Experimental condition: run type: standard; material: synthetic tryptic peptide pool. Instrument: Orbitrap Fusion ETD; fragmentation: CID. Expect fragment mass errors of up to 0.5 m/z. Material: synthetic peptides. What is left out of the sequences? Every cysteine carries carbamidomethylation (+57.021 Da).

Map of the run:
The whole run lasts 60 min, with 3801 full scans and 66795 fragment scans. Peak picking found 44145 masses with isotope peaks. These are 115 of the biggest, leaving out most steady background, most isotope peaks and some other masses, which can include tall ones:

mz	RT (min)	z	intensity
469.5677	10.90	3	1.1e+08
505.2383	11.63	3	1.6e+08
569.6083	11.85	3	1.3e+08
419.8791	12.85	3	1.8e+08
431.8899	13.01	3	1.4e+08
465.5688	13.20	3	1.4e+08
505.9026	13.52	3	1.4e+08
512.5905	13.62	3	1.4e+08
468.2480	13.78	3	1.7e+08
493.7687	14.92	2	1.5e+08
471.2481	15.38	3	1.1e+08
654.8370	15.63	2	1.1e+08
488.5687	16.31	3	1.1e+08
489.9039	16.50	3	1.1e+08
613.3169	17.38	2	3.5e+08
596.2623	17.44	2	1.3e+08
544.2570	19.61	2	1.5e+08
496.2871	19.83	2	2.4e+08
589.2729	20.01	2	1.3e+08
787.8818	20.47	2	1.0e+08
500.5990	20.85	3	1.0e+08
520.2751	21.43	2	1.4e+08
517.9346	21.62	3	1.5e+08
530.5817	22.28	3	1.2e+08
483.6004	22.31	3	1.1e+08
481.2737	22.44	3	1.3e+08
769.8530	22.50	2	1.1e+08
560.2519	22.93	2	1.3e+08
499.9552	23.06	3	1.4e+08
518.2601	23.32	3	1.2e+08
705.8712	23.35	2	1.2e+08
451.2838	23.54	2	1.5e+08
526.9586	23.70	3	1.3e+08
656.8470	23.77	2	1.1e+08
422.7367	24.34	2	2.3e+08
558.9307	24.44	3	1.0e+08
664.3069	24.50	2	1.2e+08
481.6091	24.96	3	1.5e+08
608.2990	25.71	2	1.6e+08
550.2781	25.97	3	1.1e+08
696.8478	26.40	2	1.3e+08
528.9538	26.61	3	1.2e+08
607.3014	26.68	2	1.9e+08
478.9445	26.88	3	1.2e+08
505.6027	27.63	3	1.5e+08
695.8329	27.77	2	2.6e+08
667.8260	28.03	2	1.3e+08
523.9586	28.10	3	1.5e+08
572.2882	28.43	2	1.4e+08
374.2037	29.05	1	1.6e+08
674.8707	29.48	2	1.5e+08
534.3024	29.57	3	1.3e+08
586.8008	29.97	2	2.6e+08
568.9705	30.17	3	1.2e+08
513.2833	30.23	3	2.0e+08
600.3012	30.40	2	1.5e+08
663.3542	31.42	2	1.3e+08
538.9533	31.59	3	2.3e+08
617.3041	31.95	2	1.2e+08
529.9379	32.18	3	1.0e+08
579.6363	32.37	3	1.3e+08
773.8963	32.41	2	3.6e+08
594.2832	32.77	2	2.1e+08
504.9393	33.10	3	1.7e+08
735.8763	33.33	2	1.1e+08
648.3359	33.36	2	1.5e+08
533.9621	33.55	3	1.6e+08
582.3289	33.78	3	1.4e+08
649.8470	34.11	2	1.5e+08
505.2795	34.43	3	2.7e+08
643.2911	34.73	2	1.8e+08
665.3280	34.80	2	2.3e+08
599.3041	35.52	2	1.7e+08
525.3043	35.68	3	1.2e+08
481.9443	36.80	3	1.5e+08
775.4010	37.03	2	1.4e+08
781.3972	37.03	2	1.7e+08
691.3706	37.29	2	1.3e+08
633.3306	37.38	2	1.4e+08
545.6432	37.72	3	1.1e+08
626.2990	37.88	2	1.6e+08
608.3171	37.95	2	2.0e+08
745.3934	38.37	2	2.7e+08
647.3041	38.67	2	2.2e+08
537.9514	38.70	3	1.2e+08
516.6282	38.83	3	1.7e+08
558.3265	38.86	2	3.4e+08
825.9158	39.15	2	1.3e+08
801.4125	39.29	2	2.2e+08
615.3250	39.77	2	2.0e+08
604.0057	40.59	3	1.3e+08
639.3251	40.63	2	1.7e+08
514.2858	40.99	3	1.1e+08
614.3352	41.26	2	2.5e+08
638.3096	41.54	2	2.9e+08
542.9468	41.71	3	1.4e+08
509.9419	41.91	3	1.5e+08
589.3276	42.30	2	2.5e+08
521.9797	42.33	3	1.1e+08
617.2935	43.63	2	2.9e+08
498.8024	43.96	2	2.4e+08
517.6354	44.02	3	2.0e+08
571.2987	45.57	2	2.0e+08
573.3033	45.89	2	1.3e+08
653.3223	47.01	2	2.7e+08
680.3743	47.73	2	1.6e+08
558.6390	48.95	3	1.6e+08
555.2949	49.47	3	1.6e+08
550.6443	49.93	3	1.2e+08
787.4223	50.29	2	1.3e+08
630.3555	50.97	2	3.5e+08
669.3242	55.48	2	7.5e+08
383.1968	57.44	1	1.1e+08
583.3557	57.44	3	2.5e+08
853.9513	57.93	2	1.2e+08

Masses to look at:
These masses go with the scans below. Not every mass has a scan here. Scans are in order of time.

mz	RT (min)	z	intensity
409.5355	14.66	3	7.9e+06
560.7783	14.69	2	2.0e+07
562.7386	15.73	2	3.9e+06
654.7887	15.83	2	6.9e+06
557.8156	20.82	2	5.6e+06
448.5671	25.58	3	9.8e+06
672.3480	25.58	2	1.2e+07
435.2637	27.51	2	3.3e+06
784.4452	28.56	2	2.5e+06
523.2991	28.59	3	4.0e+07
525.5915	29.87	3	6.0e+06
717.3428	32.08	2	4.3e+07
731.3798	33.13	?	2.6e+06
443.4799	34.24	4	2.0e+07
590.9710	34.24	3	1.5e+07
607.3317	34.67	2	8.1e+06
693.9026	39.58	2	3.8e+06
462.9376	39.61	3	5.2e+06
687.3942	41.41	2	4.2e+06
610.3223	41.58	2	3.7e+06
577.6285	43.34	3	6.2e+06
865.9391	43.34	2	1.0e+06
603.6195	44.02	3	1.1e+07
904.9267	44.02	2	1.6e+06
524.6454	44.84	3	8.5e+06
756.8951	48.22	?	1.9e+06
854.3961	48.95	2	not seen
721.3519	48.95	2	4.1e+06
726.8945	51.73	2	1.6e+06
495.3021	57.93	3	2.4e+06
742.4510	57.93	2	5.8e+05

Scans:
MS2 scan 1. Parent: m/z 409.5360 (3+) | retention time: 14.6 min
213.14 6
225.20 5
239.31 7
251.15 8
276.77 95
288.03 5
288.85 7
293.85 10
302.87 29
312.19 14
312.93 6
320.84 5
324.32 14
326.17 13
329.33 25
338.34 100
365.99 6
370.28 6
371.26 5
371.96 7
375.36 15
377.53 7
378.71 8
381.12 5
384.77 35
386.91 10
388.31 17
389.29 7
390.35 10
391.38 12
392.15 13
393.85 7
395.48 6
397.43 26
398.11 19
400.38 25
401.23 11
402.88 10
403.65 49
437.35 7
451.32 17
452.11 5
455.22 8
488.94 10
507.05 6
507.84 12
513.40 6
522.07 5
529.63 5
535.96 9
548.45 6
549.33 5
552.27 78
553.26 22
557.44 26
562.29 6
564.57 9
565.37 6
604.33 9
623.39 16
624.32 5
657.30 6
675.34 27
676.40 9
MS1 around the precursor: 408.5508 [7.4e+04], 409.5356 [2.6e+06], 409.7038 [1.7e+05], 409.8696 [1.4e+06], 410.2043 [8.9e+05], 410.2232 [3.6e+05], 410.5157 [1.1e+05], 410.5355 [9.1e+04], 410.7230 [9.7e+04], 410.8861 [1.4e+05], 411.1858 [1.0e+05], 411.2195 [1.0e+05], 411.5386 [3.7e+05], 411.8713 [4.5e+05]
Peptide: LHHSEAPELHG
Match probability: 0.99
Ions assigned:
| m/z | ion |
|---|---|
| 213.14 | y2 |
| 251.15 | b2 |
| 276.77 | y5++ |
| 293.85 | b5-H2O++ |
| 302.87 | b5++ |
| 312.19 | y6++ |
| 326.17 | y3 |
| 329.33 | b6-H2O++ |
| 338.34 | b6++ |
| 384.77 | b10+++ |
| 386.91 | b7++ |
| 388.31 | b3 |
| 403.65 | precursor-H2O+++ |
| 451.32 | b8++ |
| 455.22 | y4 |
| 488.94 | y9++ |
| 507.84 | b9++ |
| 552.27 | y5 |
| 553.26 | y5 13C |
| 557.44 | y10++ |
| 604.33 | b5 |
| 623.39 | y6 |
| 624.32 | y6 13C |
| 657.30 | b6-H2O |
| 675.34 | b6 |
| 676.40 | b6 13C |

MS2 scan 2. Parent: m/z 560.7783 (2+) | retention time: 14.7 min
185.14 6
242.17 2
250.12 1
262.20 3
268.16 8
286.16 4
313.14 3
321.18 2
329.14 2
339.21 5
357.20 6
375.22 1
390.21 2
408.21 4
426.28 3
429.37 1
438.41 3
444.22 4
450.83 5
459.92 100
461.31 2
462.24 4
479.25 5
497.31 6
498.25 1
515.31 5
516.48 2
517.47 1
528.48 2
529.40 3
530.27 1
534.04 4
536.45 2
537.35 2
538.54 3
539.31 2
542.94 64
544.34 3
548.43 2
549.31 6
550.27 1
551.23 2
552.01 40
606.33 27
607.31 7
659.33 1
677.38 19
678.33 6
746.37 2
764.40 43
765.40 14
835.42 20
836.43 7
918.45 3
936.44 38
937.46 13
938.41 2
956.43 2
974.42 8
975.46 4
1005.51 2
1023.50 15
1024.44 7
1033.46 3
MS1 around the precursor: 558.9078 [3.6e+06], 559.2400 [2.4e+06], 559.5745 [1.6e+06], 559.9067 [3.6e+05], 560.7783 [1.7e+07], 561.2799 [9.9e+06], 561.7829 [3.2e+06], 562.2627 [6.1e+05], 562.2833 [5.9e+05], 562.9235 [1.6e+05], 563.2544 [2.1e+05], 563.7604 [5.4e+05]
Peptide: PSTASAGSSLDK
Match probability: 0.99
Ions assigned:
| m/z | ion |
|---|---|
| 185.14 | b2 |
| 262.20 | y2 |
| 268.16 | b3-H2O |
| 286.16 | b3 |
| 375.22 | y3 |
| 426.28 | b5-H2O |
| 459.92 | y10-H2O++ |
| 462.24 | y4 |
| 497.31 | b6-H2O |
| 498.25 | b6-H2O 13C |
| 515.31 | b6 |
| 516.48 | b6 13C |
| 544.34 | a7 |
| 549.31 | y5 |
| 550.27 | y5 13C |
| 552.01 | precursor-H2O++ |
| 606.33 | y6 |
| 607.31 | y6 13C |
| 677.38 | y7 |
| 678.33 | y7 13C |
| 764.40 | y8 |
| 765.40 | y8 13C |
| 835.42 | y9 |
| 836.43 | y9 13C |
| 918.45 | y10-H2O |
| 936.44 | y10 |
| 937.46 | y10 13C |
| 974.42 | b11 |
| 975.46 | b11 13C |
| 1023.50 | y11 |
| 1024.44 | y11 13C |

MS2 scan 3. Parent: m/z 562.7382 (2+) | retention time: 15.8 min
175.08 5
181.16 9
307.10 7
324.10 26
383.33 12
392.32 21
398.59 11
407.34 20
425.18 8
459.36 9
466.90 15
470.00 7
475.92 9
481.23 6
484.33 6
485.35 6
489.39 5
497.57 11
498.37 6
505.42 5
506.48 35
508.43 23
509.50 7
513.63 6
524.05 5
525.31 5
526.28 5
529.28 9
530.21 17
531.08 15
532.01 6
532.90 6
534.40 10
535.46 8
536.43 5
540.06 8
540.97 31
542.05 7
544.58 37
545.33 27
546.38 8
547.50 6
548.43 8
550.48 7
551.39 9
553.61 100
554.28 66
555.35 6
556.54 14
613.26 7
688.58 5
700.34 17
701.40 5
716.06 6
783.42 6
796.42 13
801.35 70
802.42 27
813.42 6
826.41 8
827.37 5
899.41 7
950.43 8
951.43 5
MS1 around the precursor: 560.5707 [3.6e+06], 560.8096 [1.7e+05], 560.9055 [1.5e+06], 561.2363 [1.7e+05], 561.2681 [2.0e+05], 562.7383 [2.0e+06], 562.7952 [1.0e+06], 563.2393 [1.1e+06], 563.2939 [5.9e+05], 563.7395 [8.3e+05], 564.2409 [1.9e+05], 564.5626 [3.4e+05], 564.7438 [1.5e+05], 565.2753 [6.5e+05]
Peptide: YCTSSEVAAH
Match probability: 0.99
Ions assigned:
| m/z | ion |
|---|---|
| 324.10 | b2 |
| 392.32 | y8-H2O++ |
| 407.34 | b3-H2O |
| 425.18 | b3 |
| 481.23 | y9++ |
| 484.33 | a4 |
| 526.28 | y5 |
| 553.61 | precursor-H2O++ |
| 613.26 | y6 |
| 700.34 | y7 |
| 701.40 | y7 13C |
| 783.42 | y8-H2O |
| 801.35 | y8 |
| 802.42 | y8 13C |

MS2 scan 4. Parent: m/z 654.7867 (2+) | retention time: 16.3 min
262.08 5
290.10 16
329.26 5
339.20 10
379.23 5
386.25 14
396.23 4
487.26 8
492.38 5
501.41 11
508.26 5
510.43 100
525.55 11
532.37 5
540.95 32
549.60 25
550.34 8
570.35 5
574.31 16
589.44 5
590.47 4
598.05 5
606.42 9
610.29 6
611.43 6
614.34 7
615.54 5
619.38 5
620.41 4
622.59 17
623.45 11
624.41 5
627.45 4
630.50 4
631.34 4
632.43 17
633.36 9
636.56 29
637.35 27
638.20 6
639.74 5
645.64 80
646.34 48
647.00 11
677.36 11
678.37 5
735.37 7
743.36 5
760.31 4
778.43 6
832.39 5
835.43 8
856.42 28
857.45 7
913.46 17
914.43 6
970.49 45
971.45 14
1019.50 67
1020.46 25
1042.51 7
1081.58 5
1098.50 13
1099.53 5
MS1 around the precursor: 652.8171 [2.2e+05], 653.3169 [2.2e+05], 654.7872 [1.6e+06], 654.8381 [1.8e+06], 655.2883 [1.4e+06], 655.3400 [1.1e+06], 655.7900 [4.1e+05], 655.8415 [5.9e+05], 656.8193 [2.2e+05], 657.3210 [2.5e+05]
Peptide: CEPSGTGAGIM[Oxidation]GR
Match probability: 0.99
Ions assigned:
| m/z | ion |
|---|---|
| 262.08 | a2 |
| 290.10 | b2 |
| 339.20 | y7++ |
| 379.23 | y3 |
| 492.38 | y4 |
| 501.41 | y11-H2O++ |
| 510.43 | y11++ |
| 614.34 | b6-H2O |
| 645.64 | precursor-H2O++ |
| 677.36 | y7 |
| 678.37 | y7 13C |
| 760.31 | b8 |
| 778.43 | y8 |
| 835.43 | y9 |
| 1019.50 | y11 |
| 1020.46 | y11 13C |

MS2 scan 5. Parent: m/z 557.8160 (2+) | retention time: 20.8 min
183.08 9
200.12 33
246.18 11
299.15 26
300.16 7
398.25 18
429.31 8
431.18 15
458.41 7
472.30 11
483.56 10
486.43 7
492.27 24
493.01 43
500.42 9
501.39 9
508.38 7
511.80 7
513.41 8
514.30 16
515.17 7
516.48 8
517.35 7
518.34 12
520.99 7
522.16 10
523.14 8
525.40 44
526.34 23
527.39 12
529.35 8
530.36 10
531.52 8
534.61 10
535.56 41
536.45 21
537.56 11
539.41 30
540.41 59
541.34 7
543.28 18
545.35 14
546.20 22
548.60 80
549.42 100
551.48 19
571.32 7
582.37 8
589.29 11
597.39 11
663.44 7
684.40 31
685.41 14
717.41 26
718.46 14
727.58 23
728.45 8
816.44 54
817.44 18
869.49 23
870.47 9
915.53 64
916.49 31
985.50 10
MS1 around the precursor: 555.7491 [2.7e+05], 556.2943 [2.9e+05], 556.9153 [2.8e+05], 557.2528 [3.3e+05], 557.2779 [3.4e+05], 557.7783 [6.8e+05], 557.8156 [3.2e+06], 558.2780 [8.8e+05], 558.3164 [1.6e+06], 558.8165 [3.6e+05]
Peptide: AQVVKASGQNL
Match probability: 0.99
Ions assigned:
| m/z | ion |
|---|---|
| 183.08 | b2-NH3 |
| 200.12 | b2 |
| 246.18 | y2 |
| 299.15 | b3 |
| 398.25 | b4 |
| 431.18 | y4 |
| 458.41 | y9++ |
| 508.38 | b5-H2O |
| 518.34 | y5 |
| 548.60 | precursor-H2O++ |
| 571.32 | y6-H2O |
| 589.29 | y6 |
| 597.39 | b6 |
| 684.40 | b7 |
| 685.41 | b7 13C |
| 717.41 | y7 |
| 718.46 | y7 13C |
| 816.44 | y8 |
| 817.44 | y8 13C |
| 869.49 | b9 |
| 870.47 | b9 13C |
| 915.53 | y9 |
| 916.49 | y9 13C |

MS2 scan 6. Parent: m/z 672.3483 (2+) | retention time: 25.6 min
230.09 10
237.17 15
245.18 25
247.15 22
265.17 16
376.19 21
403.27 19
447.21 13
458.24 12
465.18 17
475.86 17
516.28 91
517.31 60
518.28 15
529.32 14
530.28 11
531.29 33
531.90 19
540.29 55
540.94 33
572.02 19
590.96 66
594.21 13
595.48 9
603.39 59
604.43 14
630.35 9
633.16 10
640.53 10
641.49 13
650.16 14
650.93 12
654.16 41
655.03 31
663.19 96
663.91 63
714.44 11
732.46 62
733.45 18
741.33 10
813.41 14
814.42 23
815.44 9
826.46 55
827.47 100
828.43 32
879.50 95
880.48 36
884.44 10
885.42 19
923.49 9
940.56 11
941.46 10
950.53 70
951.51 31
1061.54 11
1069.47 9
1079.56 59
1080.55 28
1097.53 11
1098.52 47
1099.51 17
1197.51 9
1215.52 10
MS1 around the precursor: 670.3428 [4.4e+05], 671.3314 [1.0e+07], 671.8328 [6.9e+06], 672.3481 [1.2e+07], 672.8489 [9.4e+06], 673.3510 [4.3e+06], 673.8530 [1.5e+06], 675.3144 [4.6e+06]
Peptide: YTEAFESLQKK
Match probability: 0.99
Ions assigned:
| m/z | ion |
|---|---|
| 237.17 | a2 |
| 247.15 | b2-H2O |
| 265.17 | b2 |
| 376.19 | b3-H2O |
| 403.27 | y3 |
| 447.21 | b4-H2O |
| 465.18 | b4 |
| 475.86 | y8++ |
| 516.28 | y4 |
| 540.29 | y9++ |
| 590.96 | y10++ |
| 594.21 | b5-H2O |
| 603.39 | y5 |
| 604.43 | y5 13C |
| 663.19 | precursor-H2O++ |
| 714.44 | y6-H2O |
| 732.46 | y6 |
| 733.45 | y6 13C |
| 741.33 | b6 |
| 879.50 | y7 |
| 880.48 | y7 13C |
| 923.49 | b8-H2O |
| 950.53 | y8 |
| 951.51 | y8 13C |
| 1061.54 | y9-H2O |
| 1069.47 | b9 |
| 1079.56 | y9 |
| 1080.55 | y9 13C |
| 1197.51 | b10 |

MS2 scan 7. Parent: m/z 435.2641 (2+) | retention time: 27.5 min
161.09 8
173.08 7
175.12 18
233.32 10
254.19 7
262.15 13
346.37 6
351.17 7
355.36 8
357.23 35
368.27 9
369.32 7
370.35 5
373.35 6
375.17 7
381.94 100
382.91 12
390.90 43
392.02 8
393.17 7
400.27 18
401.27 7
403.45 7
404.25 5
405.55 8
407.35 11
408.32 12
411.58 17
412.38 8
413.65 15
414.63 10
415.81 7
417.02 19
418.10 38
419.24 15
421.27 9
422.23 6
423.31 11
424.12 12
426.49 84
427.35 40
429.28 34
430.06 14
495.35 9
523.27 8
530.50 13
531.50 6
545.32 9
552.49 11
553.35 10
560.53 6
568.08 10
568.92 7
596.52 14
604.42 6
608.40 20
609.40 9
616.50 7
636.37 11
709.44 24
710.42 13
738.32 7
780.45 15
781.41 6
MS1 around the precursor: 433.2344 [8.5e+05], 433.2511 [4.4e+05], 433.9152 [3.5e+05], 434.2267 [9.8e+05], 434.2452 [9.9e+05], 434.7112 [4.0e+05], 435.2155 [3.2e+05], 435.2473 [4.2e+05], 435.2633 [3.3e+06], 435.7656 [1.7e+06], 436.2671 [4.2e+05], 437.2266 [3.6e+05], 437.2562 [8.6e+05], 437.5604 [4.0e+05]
Peptide: RPQLLTAA
Match probability: 0.98
Ions assigned:
| m/z | ion |
|---|---|
| 161.09 | y2 |
| 254.19 | b2 |
| 262.15 | y3 |
| 375.17 | y4 |
| 390.90 | b7++ |
| 426.49 | precursor-H2O++ |
| 495.35 | b4 |
| 608.40 | b5 |
| 609.40 | b5 13C |
| 616.50 | y6 |
| 709.44 | b6 |
| 710.42 | b6 13C |
| 780.45 | b7 |
| 781.41 | b7 13C |

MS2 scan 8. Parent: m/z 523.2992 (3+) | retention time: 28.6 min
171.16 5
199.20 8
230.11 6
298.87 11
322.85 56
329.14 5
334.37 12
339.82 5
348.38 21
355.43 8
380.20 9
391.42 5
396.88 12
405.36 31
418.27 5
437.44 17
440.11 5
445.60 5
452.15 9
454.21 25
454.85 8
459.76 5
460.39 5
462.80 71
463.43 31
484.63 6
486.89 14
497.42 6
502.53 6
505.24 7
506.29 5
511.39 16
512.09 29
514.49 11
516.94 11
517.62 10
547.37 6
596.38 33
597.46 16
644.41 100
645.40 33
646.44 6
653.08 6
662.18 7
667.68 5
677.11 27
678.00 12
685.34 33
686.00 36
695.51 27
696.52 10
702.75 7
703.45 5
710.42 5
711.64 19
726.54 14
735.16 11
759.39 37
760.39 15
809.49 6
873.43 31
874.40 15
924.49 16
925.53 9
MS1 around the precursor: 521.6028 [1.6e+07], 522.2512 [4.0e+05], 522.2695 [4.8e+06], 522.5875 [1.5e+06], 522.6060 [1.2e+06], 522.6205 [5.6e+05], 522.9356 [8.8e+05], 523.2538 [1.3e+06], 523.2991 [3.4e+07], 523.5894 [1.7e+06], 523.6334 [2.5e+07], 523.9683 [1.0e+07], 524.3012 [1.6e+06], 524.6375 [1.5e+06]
Peptide: VVRLQVNDPETAVK
Match probability: 0.99
Ions assigned:
| m/z | ion |
|---|---|
| 171.16 | a2 |
| 199.20 | b2 |
| 298.87 | b5++ |
| 322.85 | y6++ |
| 348.38 | b6++ |
| 380.20 | y7++ |
| 405.36 | b7++ |
| 418.27 | y4 |
| 437.44 | y8++ |
| 454.21 | b8-NH3++ or b8-H2O++ |
| 462.80 | b8++ |
| 486.89 | y9++ |
| 511.39 | b9++ |
| 517.62 | precursor-H2O+++ |
| 547.37 | y5 |
| 596.38 | b5 |
| 597.46 | b5 13C |
| 644.41 | y6 |
| 645.40 | y6 13C |
| 685.34 | y12++ |
| 695.51 | b6 |
| 696.52 | b6 13C |
| 711.64 | b13++ |
| 735.16 | y13++ |
| 759.39 | y7 |
| 760.39 | y7 13C |
| 809.49 | b7 |
| 873.43 | y8 |
| 874.40 | y8 13C |
| 924.49 | b8 |
| 925.53 | b8 13C |

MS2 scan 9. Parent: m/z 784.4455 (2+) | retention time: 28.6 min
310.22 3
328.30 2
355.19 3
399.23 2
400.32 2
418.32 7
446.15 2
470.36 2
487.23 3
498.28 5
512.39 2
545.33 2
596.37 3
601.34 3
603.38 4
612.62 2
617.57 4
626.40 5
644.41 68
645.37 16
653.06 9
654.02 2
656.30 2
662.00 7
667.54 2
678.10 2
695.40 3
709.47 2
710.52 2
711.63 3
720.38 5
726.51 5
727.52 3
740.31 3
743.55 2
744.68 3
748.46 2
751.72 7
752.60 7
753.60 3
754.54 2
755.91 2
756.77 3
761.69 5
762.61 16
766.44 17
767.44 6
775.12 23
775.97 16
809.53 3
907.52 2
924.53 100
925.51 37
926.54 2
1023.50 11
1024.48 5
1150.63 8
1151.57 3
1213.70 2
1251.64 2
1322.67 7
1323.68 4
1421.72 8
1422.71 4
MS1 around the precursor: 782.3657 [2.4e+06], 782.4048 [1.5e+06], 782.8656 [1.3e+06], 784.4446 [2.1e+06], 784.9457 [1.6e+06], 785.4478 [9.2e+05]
The same neutral mass as scan 8, in a different charge state and at about the same time. Shared peaks include scan 8's b5, b6, b7, b8, y4 and y6.
Peptide: VVRLQVNDPETAVK
Match probability: 0.99
Ions assigned:
| m/z | ion |
|---|---|
| 355.19 | b3 |
| 418.32 | y4 |
| 596.37 | b5 |
| 626.40 | y6-H2O |
| 644.41 | y6 |
| 645.37 | y6 13C |
| 653.06 | b12-H2O++ |
| 667.54 | a6 |
| 695.40 | b6 |
| 775.12 | precursor-H2O++ |
| 809.53 | b7 |
| 907.52 | b8-NH3 |
| 924.53 | b8 |
| 925.51 | b8 13C |
| 1150.63 | b10 |
| 1151.57 | b10 13C |
| 1251.64 | b11 |
| 1322.67 | b12 |
| 1323.68 | b12 13C |
| 1421.72 | b13 |
| 1422.71 | b13 13C |

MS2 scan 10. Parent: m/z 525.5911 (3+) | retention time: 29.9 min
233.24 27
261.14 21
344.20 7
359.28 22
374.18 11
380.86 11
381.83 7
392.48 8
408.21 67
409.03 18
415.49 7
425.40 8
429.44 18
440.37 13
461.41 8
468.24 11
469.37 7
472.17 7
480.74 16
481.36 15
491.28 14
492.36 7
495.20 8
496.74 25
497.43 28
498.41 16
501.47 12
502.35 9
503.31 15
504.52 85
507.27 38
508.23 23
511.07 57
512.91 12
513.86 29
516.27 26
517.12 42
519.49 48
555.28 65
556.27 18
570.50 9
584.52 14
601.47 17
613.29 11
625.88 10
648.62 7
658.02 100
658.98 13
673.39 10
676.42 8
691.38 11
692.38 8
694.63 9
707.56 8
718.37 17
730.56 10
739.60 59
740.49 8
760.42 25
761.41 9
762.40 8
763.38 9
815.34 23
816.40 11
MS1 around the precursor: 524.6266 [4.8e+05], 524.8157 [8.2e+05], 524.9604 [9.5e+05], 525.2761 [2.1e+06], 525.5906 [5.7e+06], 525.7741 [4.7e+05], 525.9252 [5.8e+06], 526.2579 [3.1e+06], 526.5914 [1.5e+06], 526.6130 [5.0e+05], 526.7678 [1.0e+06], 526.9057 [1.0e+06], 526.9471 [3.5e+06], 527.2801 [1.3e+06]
Peptide: PYLKEEPYFGM[Oxidation]GK
Match probability: 0.99
Ions assigned:
| m/z | ion |
|---|---|
| 261.14 | b2 |
| 374.18 | b3 |
| 380.86 | b6++ |
| 408.21 | y4 |
| 409.03 | y4 13C |
| 429.44 | b7++ |
| 511.07 | b8++ |
| 555.28 | y5 |
| 556.27 | y5 13C |
| 584.52 | b9++ |
| 601.47 | y10++ |
| 613.29 | b10++ or b5-H2O |
| 658.02 | y11++ |
| 718.37 | y6 |
| 739.60 | y12++ |
| 760.42 | b6 |
| 761.41 | b6 13C |
| 815.34 | y7 |
| 816.40 | y7 13C |

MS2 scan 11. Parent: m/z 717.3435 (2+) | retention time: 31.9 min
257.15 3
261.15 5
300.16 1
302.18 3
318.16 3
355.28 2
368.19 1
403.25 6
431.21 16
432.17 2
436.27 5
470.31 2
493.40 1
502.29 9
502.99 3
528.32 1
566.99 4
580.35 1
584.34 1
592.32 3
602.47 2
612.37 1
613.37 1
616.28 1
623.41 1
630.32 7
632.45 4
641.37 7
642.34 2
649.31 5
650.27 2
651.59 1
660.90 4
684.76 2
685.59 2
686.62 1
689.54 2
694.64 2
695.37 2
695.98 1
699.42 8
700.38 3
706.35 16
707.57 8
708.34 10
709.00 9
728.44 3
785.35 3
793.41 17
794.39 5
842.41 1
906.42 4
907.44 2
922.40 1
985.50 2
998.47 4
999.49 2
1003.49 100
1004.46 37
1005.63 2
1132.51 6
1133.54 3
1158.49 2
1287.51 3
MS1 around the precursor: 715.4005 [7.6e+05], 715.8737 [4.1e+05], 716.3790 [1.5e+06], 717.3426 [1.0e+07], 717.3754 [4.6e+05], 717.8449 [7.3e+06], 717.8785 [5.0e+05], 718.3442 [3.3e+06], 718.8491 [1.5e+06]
Peptide: LGMEPLSGGGVCEK
Match probability: 0.99
Ions assigned:
| m/z | ion |
|---|---|
| 302.18 | b3 |
| 403.25 | a4 |
| 431.21 | b4 |
| 432.17 | b4 13C |
| 436.27 | y3 |
| 502.29 | y10++ |
| 566.99 | y11++ |
| 592.32 | y5 |
| 641.37 | b6 |
| 642.34 | b6 13C |
| 649.31 | y6 |
| 650.27 | y6 13C |
| 660.90 | y13++ |
| 706.35 | y7 |
| 708.34 | precursor-H2O++ |
| 728.44 | b7 |
| 785.35 | b8 |
| 793.41 | y8 |
| 794.39 | y8 13C |
| 842.41 | b9 |
| 906.42 | y9 |
| 907.44 | y9 13C |
| 998.47 | b11 |
| 999.49 | b11 13C |
| 1003.49 | y10 |
| 1004.46 | y10 13C |
| 1132.51 | y11 |
| 1133.54 | y11 13C |
| 1287.51 | b13 |

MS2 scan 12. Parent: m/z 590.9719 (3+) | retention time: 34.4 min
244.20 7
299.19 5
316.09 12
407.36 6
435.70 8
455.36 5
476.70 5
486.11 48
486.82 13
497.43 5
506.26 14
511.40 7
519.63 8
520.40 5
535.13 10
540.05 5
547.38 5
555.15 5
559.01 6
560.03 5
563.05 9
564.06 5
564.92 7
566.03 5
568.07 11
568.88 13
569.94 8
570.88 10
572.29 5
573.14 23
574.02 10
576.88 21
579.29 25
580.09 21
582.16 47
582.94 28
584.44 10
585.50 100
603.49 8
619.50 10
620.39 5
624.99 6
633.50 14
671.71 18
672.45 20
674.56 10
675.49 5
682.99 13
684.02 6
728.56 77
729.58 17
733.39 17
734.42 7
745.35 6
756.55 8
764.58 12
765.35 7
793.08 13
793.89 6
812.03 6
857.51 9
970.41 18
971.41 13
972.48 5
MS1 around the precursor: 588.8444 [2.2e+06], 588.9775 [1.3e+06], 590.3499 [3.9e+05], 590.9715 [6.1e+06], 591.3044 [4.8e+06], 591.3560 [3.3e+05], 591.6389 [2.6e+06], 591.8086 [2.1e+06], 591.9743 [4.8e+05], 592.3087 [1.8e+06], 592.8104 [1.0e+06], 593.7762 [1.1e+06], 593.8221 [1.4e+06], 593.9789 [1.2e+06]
Peptide: WEIHAYTHNLVYPK
Match probability: 0.99
Ions assigned:
| m/z | ion |
|---|---|
| 244.20 | y2 |
| 316.09 | b2 |
| 407.36 | y3 |
| 435.70 | y7++ |
| 486.11 | y8++ or y12+++ |
| 506.26 | y4 |
| 519.63 | b8++ |
| 568.07 | y9++ or b9-H2O++ |
| 576.88 | b9++ |
| 603.49 | y10++ |
| 619.50 | y5 |
| 620.39 | y5 13C |
| 633.50 | b10++ |
| 671.71 | y11++ |
| 682.99 | b11++ |
| 728.56 | y12++ |
| 733.39 | y6 |
| 734.42 | y6 13C |
| 764.58 | b12++ |
| 793.08 | y13++ |

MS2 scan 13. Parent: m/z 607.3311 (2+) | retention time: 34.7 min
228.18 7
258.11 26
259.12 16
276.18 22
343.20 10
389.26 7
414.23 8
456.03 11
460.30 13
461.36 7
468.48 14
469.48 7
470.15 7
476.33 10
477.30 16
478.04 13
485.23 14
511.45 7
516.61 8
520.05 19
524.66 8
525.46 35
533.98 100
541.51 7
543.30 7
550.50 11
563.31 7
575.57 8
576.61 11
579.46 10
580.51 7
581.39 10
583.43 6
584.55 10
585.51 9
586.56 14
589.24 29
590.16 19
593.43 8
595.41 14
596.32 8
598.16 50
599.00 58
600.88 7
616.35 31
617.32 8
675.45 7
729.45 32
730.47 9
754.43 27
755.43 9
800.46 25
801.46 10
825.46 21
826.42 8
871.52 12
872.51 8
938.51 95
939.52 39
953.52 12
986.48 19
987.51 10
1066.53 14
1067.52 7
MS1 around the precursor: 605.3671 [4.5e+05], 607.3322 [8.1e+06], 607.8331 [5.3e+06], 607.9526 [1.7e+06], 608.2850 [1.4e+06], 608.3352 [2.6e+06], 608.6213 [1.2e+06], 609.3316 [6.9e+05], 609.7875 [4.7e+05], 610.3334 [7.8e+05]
Peptide: LNDAALRALQE
Match probability: 0.99
Ions assigned:
| m/z | ion |
|---|---|
| 228.18 | b2 |
| 258.11 | y2-H2O |
| 276.18 | y2 |
| 343.20 | b3 |
| 389.26 | y3 |
| 414.23 | b4 |
| 460.30 | y4 |
| 485.23 | b5 |
| 533.98 | b10++ |
| 598.16 | precursor-H2O++ |
| 616.35 | y5 |
| 617.32 | y5 13C |
| 729.45 | y6 |
| 730.47 | y6 13C |
| 754.43 | b7 |
| 755.43 | b7 13C |
| 800.46 | y7 |
| 801.46 | y7 13C |
| 825.46 | b8 |
| 826.42 | b8 13C |
| 871.52 | y8 |
| 872.51 | y8 13C |
| 938.51 | b9 |
| 939.52 | b9 13C |
| 986.48 | y9 |
| 987.51 | y9 13C |
| 1066.53 | b10 |
| 1067.52 | b10 13C |

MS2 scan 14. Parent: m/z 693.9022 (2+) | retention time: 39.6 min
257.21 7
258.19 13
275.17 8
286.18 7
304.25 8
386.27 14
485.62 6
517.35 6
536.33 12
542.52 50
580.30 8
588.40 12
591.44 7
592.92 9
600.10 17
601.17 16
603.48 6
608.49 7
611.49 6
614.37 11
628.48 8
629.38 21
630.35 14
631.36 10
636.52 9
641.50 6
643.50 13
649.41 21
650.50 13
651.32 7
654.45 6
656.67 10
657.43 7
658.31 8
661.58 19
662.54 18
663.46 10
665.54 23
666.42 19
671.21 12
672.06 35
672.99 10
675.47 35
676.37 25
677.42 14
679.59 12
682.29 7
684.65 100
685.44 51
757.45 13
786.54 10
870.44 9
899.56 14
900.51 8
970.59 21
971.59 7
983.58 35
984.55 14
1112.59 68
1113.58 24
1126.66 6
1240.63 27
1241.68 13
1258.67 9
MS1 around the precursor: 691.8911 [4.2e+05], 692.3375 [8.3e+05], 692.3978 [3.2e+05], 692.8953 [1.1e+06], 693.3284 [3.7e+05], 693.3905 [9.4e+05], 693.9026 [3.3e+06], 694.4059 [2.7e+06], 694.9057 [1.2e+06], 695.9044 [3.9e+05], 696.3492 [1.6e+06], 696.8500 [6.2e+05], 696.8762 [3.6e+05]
Peptide: TSDIALRLLEQK
Match probability: 0.99
Ions assigned:
| m/z | ion |
|---|---|
| 257.21 | y2-H2O |
| 258.19 | y2-NH3 |
| 275.17 | y2 |
| 286.18 | b3-H2O |
| 304.25 | b3 |
| 386.27 | y3-H2O |
| 517.35 | y4 |
| 542.52 | y9++ |
| 600.10 | y10++ |
| 630.35 | y5 |
| 643.50 | y11++ |
| 684.65 | precursor-H2O++ |
| 757.45 | b7 |
| 786.54 | y6 |
| 870.44 | b8 |
| 899.56 | y7 |
| 900.51 | y7 13C |
| 970.59 | y8 |
| 971.59 | y8 13C |
| 983.58 | b9 |
| 984.55 | b9 13C |
| 1112.59 | b10 |
| 1113.58 | b10 13C |
| 1240.63 | b11 |
| 1241.68 | b11 13C |

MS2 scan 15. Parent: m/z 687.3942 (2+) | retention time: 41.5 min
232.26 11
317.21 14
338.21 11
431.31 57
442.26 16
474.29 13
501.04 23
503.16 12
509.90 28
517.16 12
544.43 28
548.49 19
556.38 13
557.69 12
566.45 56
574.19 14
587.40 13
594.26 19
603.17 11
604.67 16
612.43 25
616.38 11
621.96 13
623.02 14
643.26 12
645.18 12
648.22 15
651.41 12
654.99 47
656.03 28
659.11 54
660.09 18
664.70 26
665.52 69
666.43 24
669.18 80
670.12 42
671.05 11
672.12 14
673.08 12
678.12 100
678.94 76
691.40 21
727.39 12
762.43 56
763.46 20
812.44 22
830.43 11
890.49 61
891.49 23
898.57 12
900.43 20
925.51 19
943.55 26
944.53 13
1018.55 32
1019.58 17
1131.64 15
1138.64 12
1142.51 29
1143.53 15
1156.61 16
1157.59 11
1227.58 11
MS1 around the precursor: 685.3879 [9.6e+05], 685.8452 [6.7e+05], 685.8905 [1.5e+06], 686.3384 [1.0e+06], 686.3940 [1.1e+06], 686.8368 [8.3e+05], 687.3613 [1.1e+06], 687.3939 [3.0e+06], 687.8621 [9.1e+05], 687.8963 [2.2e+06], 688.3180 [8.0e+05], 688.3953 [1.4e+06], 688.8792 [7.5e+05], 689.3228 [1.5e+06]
Peptide: EIIQQAFINVAK
Match probability: 0.99
Ions assigned:
| m/z | ion |
|---|---|
| 317.21 | y3 |
| 338.21 | b3-H2O |
| 431.31 | y4 |
| 509.90 | y9++ |
| 544.43 | y5 |
| 566.45 | y10++ |
| 594.26 | b5-H2O |
| 612.43 | b5 |
| 623.02 | y11++ |
| 678.12 | precursor-H2O++ |
| 691.40 | y6 |
| 762.43 | y7 |
| 763.46 | y7 13C |
| 812.44 | b7-H2O |
| 830.43 | b7 |
| 890.49 | y8 |
| 891.49 | y8 13C |
| 925.51 | b8-H2O |
| 943.55 | b8 |
| 944.53 | b8 13C |
| 1018.55 | y9 |
| 1019.58 | y9 13C |
| 1131.64 | y10 |
| 1138.64 | b10-H2O |
| 1156.61 | b10 |
| 1157.59 | b10 13C |
| 1227.58 | b11 |

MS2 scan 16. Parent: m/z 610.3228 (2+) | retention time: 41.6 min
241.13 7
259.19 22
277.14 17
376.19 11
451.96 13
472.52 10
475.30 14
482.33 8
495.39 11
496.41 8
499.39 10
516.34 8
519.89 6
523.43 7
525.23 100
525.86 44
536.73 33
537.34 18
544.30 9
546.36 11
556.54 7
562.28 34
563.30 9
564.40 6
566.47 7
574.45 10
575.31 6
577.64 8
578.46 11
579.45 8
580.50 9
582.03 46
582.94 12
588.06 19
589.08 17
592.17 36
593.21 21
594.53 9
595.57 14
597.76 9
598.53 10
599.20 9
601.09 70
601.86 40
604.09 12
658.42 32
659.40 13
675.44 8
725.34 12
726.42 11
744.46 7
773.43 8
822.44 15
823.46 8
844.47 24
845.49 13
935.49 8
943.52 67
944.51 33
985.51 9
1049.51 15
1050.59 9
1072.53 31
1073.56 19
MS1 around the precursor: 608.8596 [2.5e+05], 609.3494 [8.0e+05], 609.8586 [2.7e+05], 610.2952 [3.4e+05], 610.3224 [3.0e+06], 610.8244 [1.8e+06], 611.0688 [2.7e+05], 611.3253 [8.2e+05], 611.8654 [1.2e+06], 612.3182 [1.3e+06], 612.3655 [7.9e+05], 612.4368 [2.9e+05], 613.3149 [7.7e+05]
Peptide: GLPKVYWVEE
Match probability: 0.99
Ions assigned:
| m/z | ion |
|---|---|
| 277.14 | y2 |
| 376.19 | y3 |
| 495.39 | b5 |
| 525.23 | y8++ |
| 536.73 | b9++ |
| 562.28 | y4 |
| 563.30 | y4 13C |
| 582.03 | y9++ |
| 601.09 | precursor-H2O++ |
| 658.42 | b6 |
| 659.40 | b6 13C |
| 725.34 | y5 |
| 844.47 | b7 |
| 845.49 | b7 13C |
| 935.49 | y7-NH3 |
| 943.52 | b8 |
| 944.51 | b8 13C |
| 1049.51 | y8 |
| 1050.59 | y8 13C |
| 1072.53 | b9 |
| 1073.56 | b9 13C |

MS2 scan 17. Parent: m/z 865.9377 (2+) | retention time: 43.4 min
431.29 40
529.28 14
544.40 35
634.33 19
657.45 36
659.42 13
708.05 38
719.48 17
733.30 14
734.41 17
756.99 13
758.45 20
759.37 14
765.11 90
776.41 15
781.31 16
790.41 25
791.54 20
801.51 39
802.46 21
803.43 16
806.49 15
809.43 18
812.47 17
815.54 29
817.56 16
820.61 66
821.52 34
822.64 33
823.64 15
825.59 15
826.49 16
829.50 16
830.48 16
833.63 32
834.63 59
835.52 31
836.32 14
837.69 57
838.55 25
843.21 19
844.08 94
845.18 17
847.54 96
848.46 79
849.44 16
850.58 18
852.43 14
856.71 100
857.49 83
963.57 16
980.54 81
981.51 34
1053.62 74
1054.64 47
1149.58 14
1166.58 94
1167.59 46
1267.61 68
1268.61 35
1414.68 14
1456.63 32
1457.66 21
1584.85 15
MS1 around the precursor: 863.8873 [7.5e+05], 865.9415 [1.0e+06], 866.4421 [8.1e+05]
Peptide: TTNFTWCYLLRQK
Match probability: 0.99
Ions assigned:
| m/z | ion |
|---|---|
| 431.29 | y3 |
| 544.40 | y4 |
| 634.33 | y9++ |
| 657.45 | y5 |
| 708.05 | y10++ |
| 733.30 | b6-H2O |
| 734.41 | b6-NH3 |
| 765.11 | y11++ |
| 806.49 | y12-H2O++ |
| 815.54 | y12++ |
| 820.61 | y6 |
| 821.52 | y6 13C |
| 856.71 | precursor-H2O++ |
| 963.57 | y7-NH3 |
| 980.54 | y7 |
| 981.51 | y7 13C |
| 1149.58 | y8-NH3 |
| 1166.58 | y8 |
| 1167.59 | y8 13C |
| 1267.61 | y9 |
| 1268.61 | y9 13C |
| 1414.68 | y10 |
| 1456.63 | b11 |
| 1457.66 | b11 13C |
| 1584.85 | b12 |

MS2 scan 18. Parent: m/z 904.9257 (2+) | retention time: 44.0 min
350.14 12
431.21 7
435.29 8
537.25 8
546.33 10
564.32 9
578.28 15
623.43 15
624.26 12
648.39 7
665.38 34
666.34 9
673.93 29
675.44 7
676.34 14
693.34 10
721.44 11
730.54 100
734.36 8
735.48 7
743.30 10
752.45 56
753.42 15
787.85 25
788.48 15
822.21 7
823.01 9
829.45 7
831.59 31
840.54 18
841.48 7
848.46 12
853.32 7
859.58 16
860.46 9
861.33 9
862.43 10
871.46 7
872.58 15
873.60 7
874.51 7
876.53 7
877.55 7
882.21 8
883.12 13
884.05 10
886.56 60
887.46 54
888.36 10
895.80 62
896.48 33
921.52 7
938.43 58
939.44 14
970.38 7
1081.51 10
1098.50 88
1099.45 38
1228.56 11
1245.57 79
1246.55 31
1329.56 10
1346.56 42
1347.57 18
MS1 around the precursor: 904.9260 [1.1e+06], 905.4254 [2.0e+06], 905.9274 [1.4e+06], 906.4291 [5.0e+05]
Peptide: FSDLTFCWSSFQRK
Match probability: 0.99
Ions assigned:
| m/z | ion |
|---|---|
| 350.14 | b3 |
| 431.21 | y3 |
| 435.29 | a4 |
| 546.33 | b5-H2O |
| 564.32 | b5 |
| 578.28 | y4 |
| 623.43 | y9++ |
| 648.39 | y5-NH3 |
| 665.38 | y5 |
| 666.34 | y5 13C |
| 673.93 | y10++ |
| 693.34 | b6-H2O |
| 730.54 | y11++ |
| 734.36 | y6-H2O |
| 752.45 | y6 |
| 753.42 | y6 13C |
| 787.85 | y12++ |
| 831.59 | y13++ |
| 853.32 | b7-H2O |
| 871.46 | b7 |
| 895.80 | precursor-H2O++ |
| 921.52 | y7-NH3 |
| 938.43 | y7 |
| 939.44 | y7 13C |
| 1081.51 | y8-NH3 |
| 1098.50 | y8 |
| 1099.45 | y8 13C |
| 1228.56 | y9-NH3 |
| 1245.57 | y9 |
| 1246.55 | y9 13C |
| 1329.56 | y10-NH3 |
| 1346.56 | y10 |
| 1347.57 | y10 13C |

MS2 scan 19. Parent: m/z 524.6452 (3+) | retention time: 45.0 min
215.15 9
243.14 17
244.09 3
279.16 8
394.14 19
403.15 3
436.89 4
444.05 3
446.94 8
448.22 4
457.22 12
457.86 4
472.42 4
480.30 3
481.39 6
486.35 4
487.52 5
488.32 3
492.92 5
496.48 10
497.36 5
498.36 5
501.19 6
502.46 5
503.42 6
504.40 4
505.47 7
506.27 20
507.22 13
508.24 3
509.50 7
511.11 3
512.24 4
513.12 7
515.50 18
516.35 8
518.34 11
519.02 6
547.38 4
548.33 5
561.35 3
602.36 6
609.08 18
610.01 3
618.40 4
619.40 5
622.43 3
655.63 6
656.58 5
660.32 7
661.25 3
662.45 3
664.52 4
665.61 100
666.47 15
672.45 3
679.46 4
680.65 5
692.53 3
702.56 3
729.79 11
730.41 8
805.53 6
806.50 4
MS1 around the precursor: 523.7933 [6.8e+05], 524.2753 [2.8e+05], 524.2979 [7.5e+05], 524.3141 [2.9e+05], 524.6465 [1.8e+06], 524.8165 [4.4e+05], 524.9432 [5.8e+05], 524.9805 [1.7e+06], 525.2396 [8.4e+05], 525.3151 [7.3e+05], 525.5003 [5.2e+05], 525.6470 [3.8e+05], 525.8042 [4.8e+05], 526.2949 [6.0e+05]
Peptide: not identified

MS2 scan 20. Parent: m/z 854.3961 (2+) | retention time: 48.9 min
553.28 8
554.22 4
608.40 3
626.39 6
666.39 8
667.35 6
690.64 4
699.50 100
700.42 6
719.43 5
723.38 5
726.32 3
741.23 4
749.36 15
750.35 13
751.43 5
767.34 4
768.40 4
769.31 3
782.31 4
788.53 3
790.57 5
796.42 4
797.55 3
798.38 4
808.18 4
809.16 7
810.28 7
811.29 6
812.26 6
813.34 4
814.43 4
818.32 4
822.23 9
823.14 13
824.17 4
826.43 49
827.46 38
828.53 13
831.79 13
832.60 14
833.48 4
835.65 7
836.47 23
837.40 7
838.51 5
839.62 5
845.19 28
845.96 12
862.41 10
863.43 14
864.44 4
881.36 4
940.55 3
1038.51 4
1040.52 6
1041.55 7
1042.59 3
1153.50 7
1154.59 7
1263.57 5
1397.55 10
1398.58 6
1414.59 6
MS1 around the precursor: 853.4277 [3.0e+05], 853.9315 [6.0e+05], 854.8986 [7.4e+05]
Peptide: YFPFDQQNCTLKF
Match probability: 0.98
Ions assigned:
| m/z | ion |
|---|---|
| 699.50 | y11++ |
| 782.31 | y6 |
| 798.38 | b6 |
| 845.19 | precursor-H2O++ |
| 1038.51 | y8 |
| 1040.52 | b8 |
| 1153.50 | y9 |
| 1397.55 | y11 or b11-NH3 |
| 1414.59 | b11 |

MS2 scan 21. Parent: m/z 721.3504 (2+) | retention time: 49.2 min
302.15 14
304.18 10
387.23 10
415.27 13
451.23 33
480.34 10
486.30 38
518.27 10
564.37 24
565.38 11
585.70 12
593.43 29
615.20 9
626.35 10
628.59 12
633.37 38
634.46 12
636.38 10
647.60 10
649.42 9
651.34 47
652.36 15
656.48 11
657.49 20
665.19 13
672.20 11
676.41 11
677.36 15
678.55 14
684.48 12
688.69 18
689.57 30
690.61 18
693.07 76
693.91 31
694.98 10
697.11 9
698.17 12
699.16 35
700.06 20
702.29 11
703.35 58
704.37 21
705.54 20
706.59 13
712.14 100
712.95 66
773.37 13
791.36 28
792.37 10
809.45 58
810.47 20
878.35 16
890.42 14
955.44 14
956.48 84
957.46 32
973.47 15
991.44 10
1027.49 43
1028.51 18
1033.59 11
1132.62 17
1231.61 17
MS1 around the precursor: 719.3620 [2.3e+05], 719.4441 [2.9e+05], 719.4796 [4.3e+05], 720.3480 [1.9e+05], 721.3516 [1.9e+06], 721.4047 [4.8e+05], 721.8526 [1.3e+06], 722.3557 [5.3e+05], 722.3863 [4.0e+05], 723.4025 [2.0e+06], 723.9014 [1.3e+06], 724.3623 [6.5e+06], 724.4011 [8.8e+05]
Peptide: DADLAFSASLFER
Match probability: 0.99
Ions assigned:
| m/z | ion |
|---|---|
| 302.15 | b3 |
| 304.18 | y2 |
| 387.23 | a4 |
| 415.27 | b4 |
| 451.23 | y3 |
| 486.30 | b5 |
| 564.37 | y4 |
| 565.38 | y4 13C |
| 615.20 | b6-H2O |
| 633.37 | b6 |
| 634.46 | b6 13C |
| 651.34 | y5 |
| 652.36 | y5 13C |
| 702.29 | b7-H2O |
| 712.14 | precursor-H2O++ |
| 773.37 | b8-H2O |
| 791.36 | b8 |
| 809.45 | y7 |
| 810.47 | y7 13C |
| 878.35 | b9 |
| 956.48 | y8 |
| 957.46 | y8 13C |
| 973.47 | b10-H2O |
| 991.44 | b10 |
| 1027.49 | y9 |
| 1028.51 | y9 13C |

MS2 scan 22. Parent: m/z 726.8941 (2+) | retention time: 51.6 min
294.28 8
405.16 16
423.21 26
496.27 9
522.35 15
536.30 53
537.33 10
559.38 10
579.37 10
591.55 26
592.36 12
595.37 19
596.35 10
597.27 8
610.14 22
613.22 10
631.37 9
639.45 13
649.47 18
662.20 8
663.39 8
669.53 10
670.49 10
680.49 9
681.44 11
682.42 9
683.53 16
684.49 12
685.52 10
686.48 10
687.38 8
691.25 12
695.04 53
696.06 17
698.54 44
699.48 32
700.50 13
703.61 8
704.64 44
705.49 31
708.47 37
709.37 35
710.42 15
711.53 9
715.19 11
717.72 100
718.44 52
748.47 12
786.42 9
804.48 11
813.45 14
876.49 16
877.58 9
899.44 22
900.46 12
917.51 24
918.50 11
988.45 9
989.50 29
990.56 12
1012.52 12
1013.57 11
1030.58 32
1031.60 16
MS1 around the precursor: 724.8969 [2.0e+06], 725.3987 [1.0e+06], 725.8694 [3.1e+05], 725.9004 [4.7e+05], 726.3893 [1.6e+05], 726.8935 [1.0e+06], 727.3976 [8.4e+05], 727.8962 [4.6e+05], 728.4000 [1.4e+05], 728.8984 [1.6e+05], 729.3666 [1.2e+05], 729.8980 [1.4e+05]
Peptide: SFTGALQVLIEM[Oxidation]K
Match probability: 0.99
Ions assigned:
| m/z | ion |
|---|---|
| 294.28 | y2 |
| 405.16 | y3-H2O |
| 423.21 | y3 |
| 536.30 | y4 |
| 537.33 | y4 13C |
| 559.38 | y10++ or b6-H2O |
| 631.37 | y5-H2O |
| 649.47 | y5 |
| 683.53 | y12++ |
| 717.72 | precursor-H2O++ |
| 748.47 | y6 |
| 786.42 | b8-H2O |
| 804.48 | b8 |
| 876.49 | y7 |
| 877.58 | y7 13C |
| 899.44 | b9-H2O |
| 917.51 | b9 |
| 918.50 | b9 13C |
| 989.50 | y8 |
| 990.56 | y8 13C |
| 1012.52 | b10-H2O |
| 1030.58 | b10 |
| 1031.60 | b10 13C |

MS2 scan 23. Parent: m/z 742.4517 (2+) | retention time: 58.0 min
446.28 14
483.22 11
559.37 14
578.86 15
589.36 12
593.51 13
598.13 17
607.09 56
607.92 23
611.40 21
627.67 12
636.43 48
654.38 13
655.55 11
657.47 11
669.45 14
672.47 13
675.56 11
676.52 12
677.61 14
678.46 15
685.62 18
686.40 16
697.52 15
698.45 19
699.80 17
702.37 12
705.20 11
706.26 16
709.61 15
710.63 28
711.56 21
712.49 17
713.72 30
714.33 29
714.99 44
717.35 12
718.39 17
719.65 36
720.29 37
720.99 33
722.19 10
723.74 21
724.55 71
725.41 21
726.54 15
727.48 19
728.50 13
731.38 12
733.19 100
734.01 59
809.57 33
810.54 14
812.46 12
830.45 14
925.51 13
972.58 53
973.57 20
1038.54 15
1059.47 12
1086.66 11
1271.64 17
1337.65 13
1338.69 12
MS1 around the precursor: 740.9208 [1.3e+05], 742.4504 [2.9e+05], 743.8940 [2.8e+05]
Peptide: LVDALYHLLSIVK
Match probability: 0.99
Ions assigned:
| m/z | ion |
|---|---|
| 446.28 | y4 |
| 559.37 | y5 |
| 578.86 | y10++ |
| 636.43 | y11++ |
| 672.47 | y6 |
| 675.56 | b6 |
| 733.19 | precursor-H2O++ |
| 809.57 | y7 |
| 810.54 | y7 13C |
| 812.46 | b7 |
| 925.51 | b8 |
| 972.58 | y8 |
| 973.57 | y8 13C |
| 1038.54 | b9 |
| 1271.64 | y11 |
| 1337.65 | b12 |
| 1338.69 | b12 13C |

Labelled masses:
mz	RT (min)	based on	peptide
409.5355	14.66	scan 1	LHHSEAPELHG
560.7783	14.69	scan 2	PSTASAGSSLDK
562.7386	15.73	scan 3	YCTSSEVAAH
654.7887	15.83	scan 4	CEPSGTGAGIM[Oxidation]GR
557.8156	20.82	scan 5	AQVVKASGQNL
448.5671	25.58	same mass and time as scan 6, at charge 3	YTEAFESLQKK
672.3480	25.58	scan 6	YTEAFESLQKK
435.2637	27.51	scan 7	RPQLLTAA
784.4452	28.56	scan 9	VVRLQVNDPETAVK
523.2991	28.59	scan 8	VVRLQVNDPETAVK
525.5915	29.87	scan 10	PYLKEEPYFGM[Oxidation]GK
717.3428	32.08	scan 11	LGMEPLSGGGVCEK
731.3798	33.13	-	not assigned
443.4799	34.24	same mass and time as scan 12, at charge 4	WEIHAYTHNLVYPK
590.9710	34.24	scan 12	WEIHAYTHNLVYPK
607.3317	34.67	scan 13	LNDAALRALQE
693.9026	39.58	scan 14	TSDIALRLLEQK
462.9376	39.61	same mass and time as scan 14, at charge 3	TSDIALRLLEQK
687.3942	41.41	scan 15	EIIQQAFINVAK
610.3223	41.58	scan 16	GLPKVYWVEE
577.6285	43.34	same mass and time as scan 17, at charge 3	TTNFTWCYLLRQK
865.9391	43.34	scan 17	TTNFTWCYLLRQK
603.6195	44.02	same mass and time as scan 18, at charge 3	FSDLTFCWSSFQRK
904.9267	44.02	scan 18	FSDLTFCWSSFQRK
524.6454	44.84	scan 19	not assigned
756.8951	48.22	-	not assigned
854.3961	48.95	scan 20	YFPFDQQNCTLKF
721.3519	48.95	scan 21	DADLAFSASLFER
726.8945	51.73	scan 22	SFTGALQVLIEM[Oxidation]K
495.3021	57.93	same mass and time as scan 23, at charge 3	LVDALYHLLSIVK
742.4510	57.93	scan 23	LVDALYHLLSIVK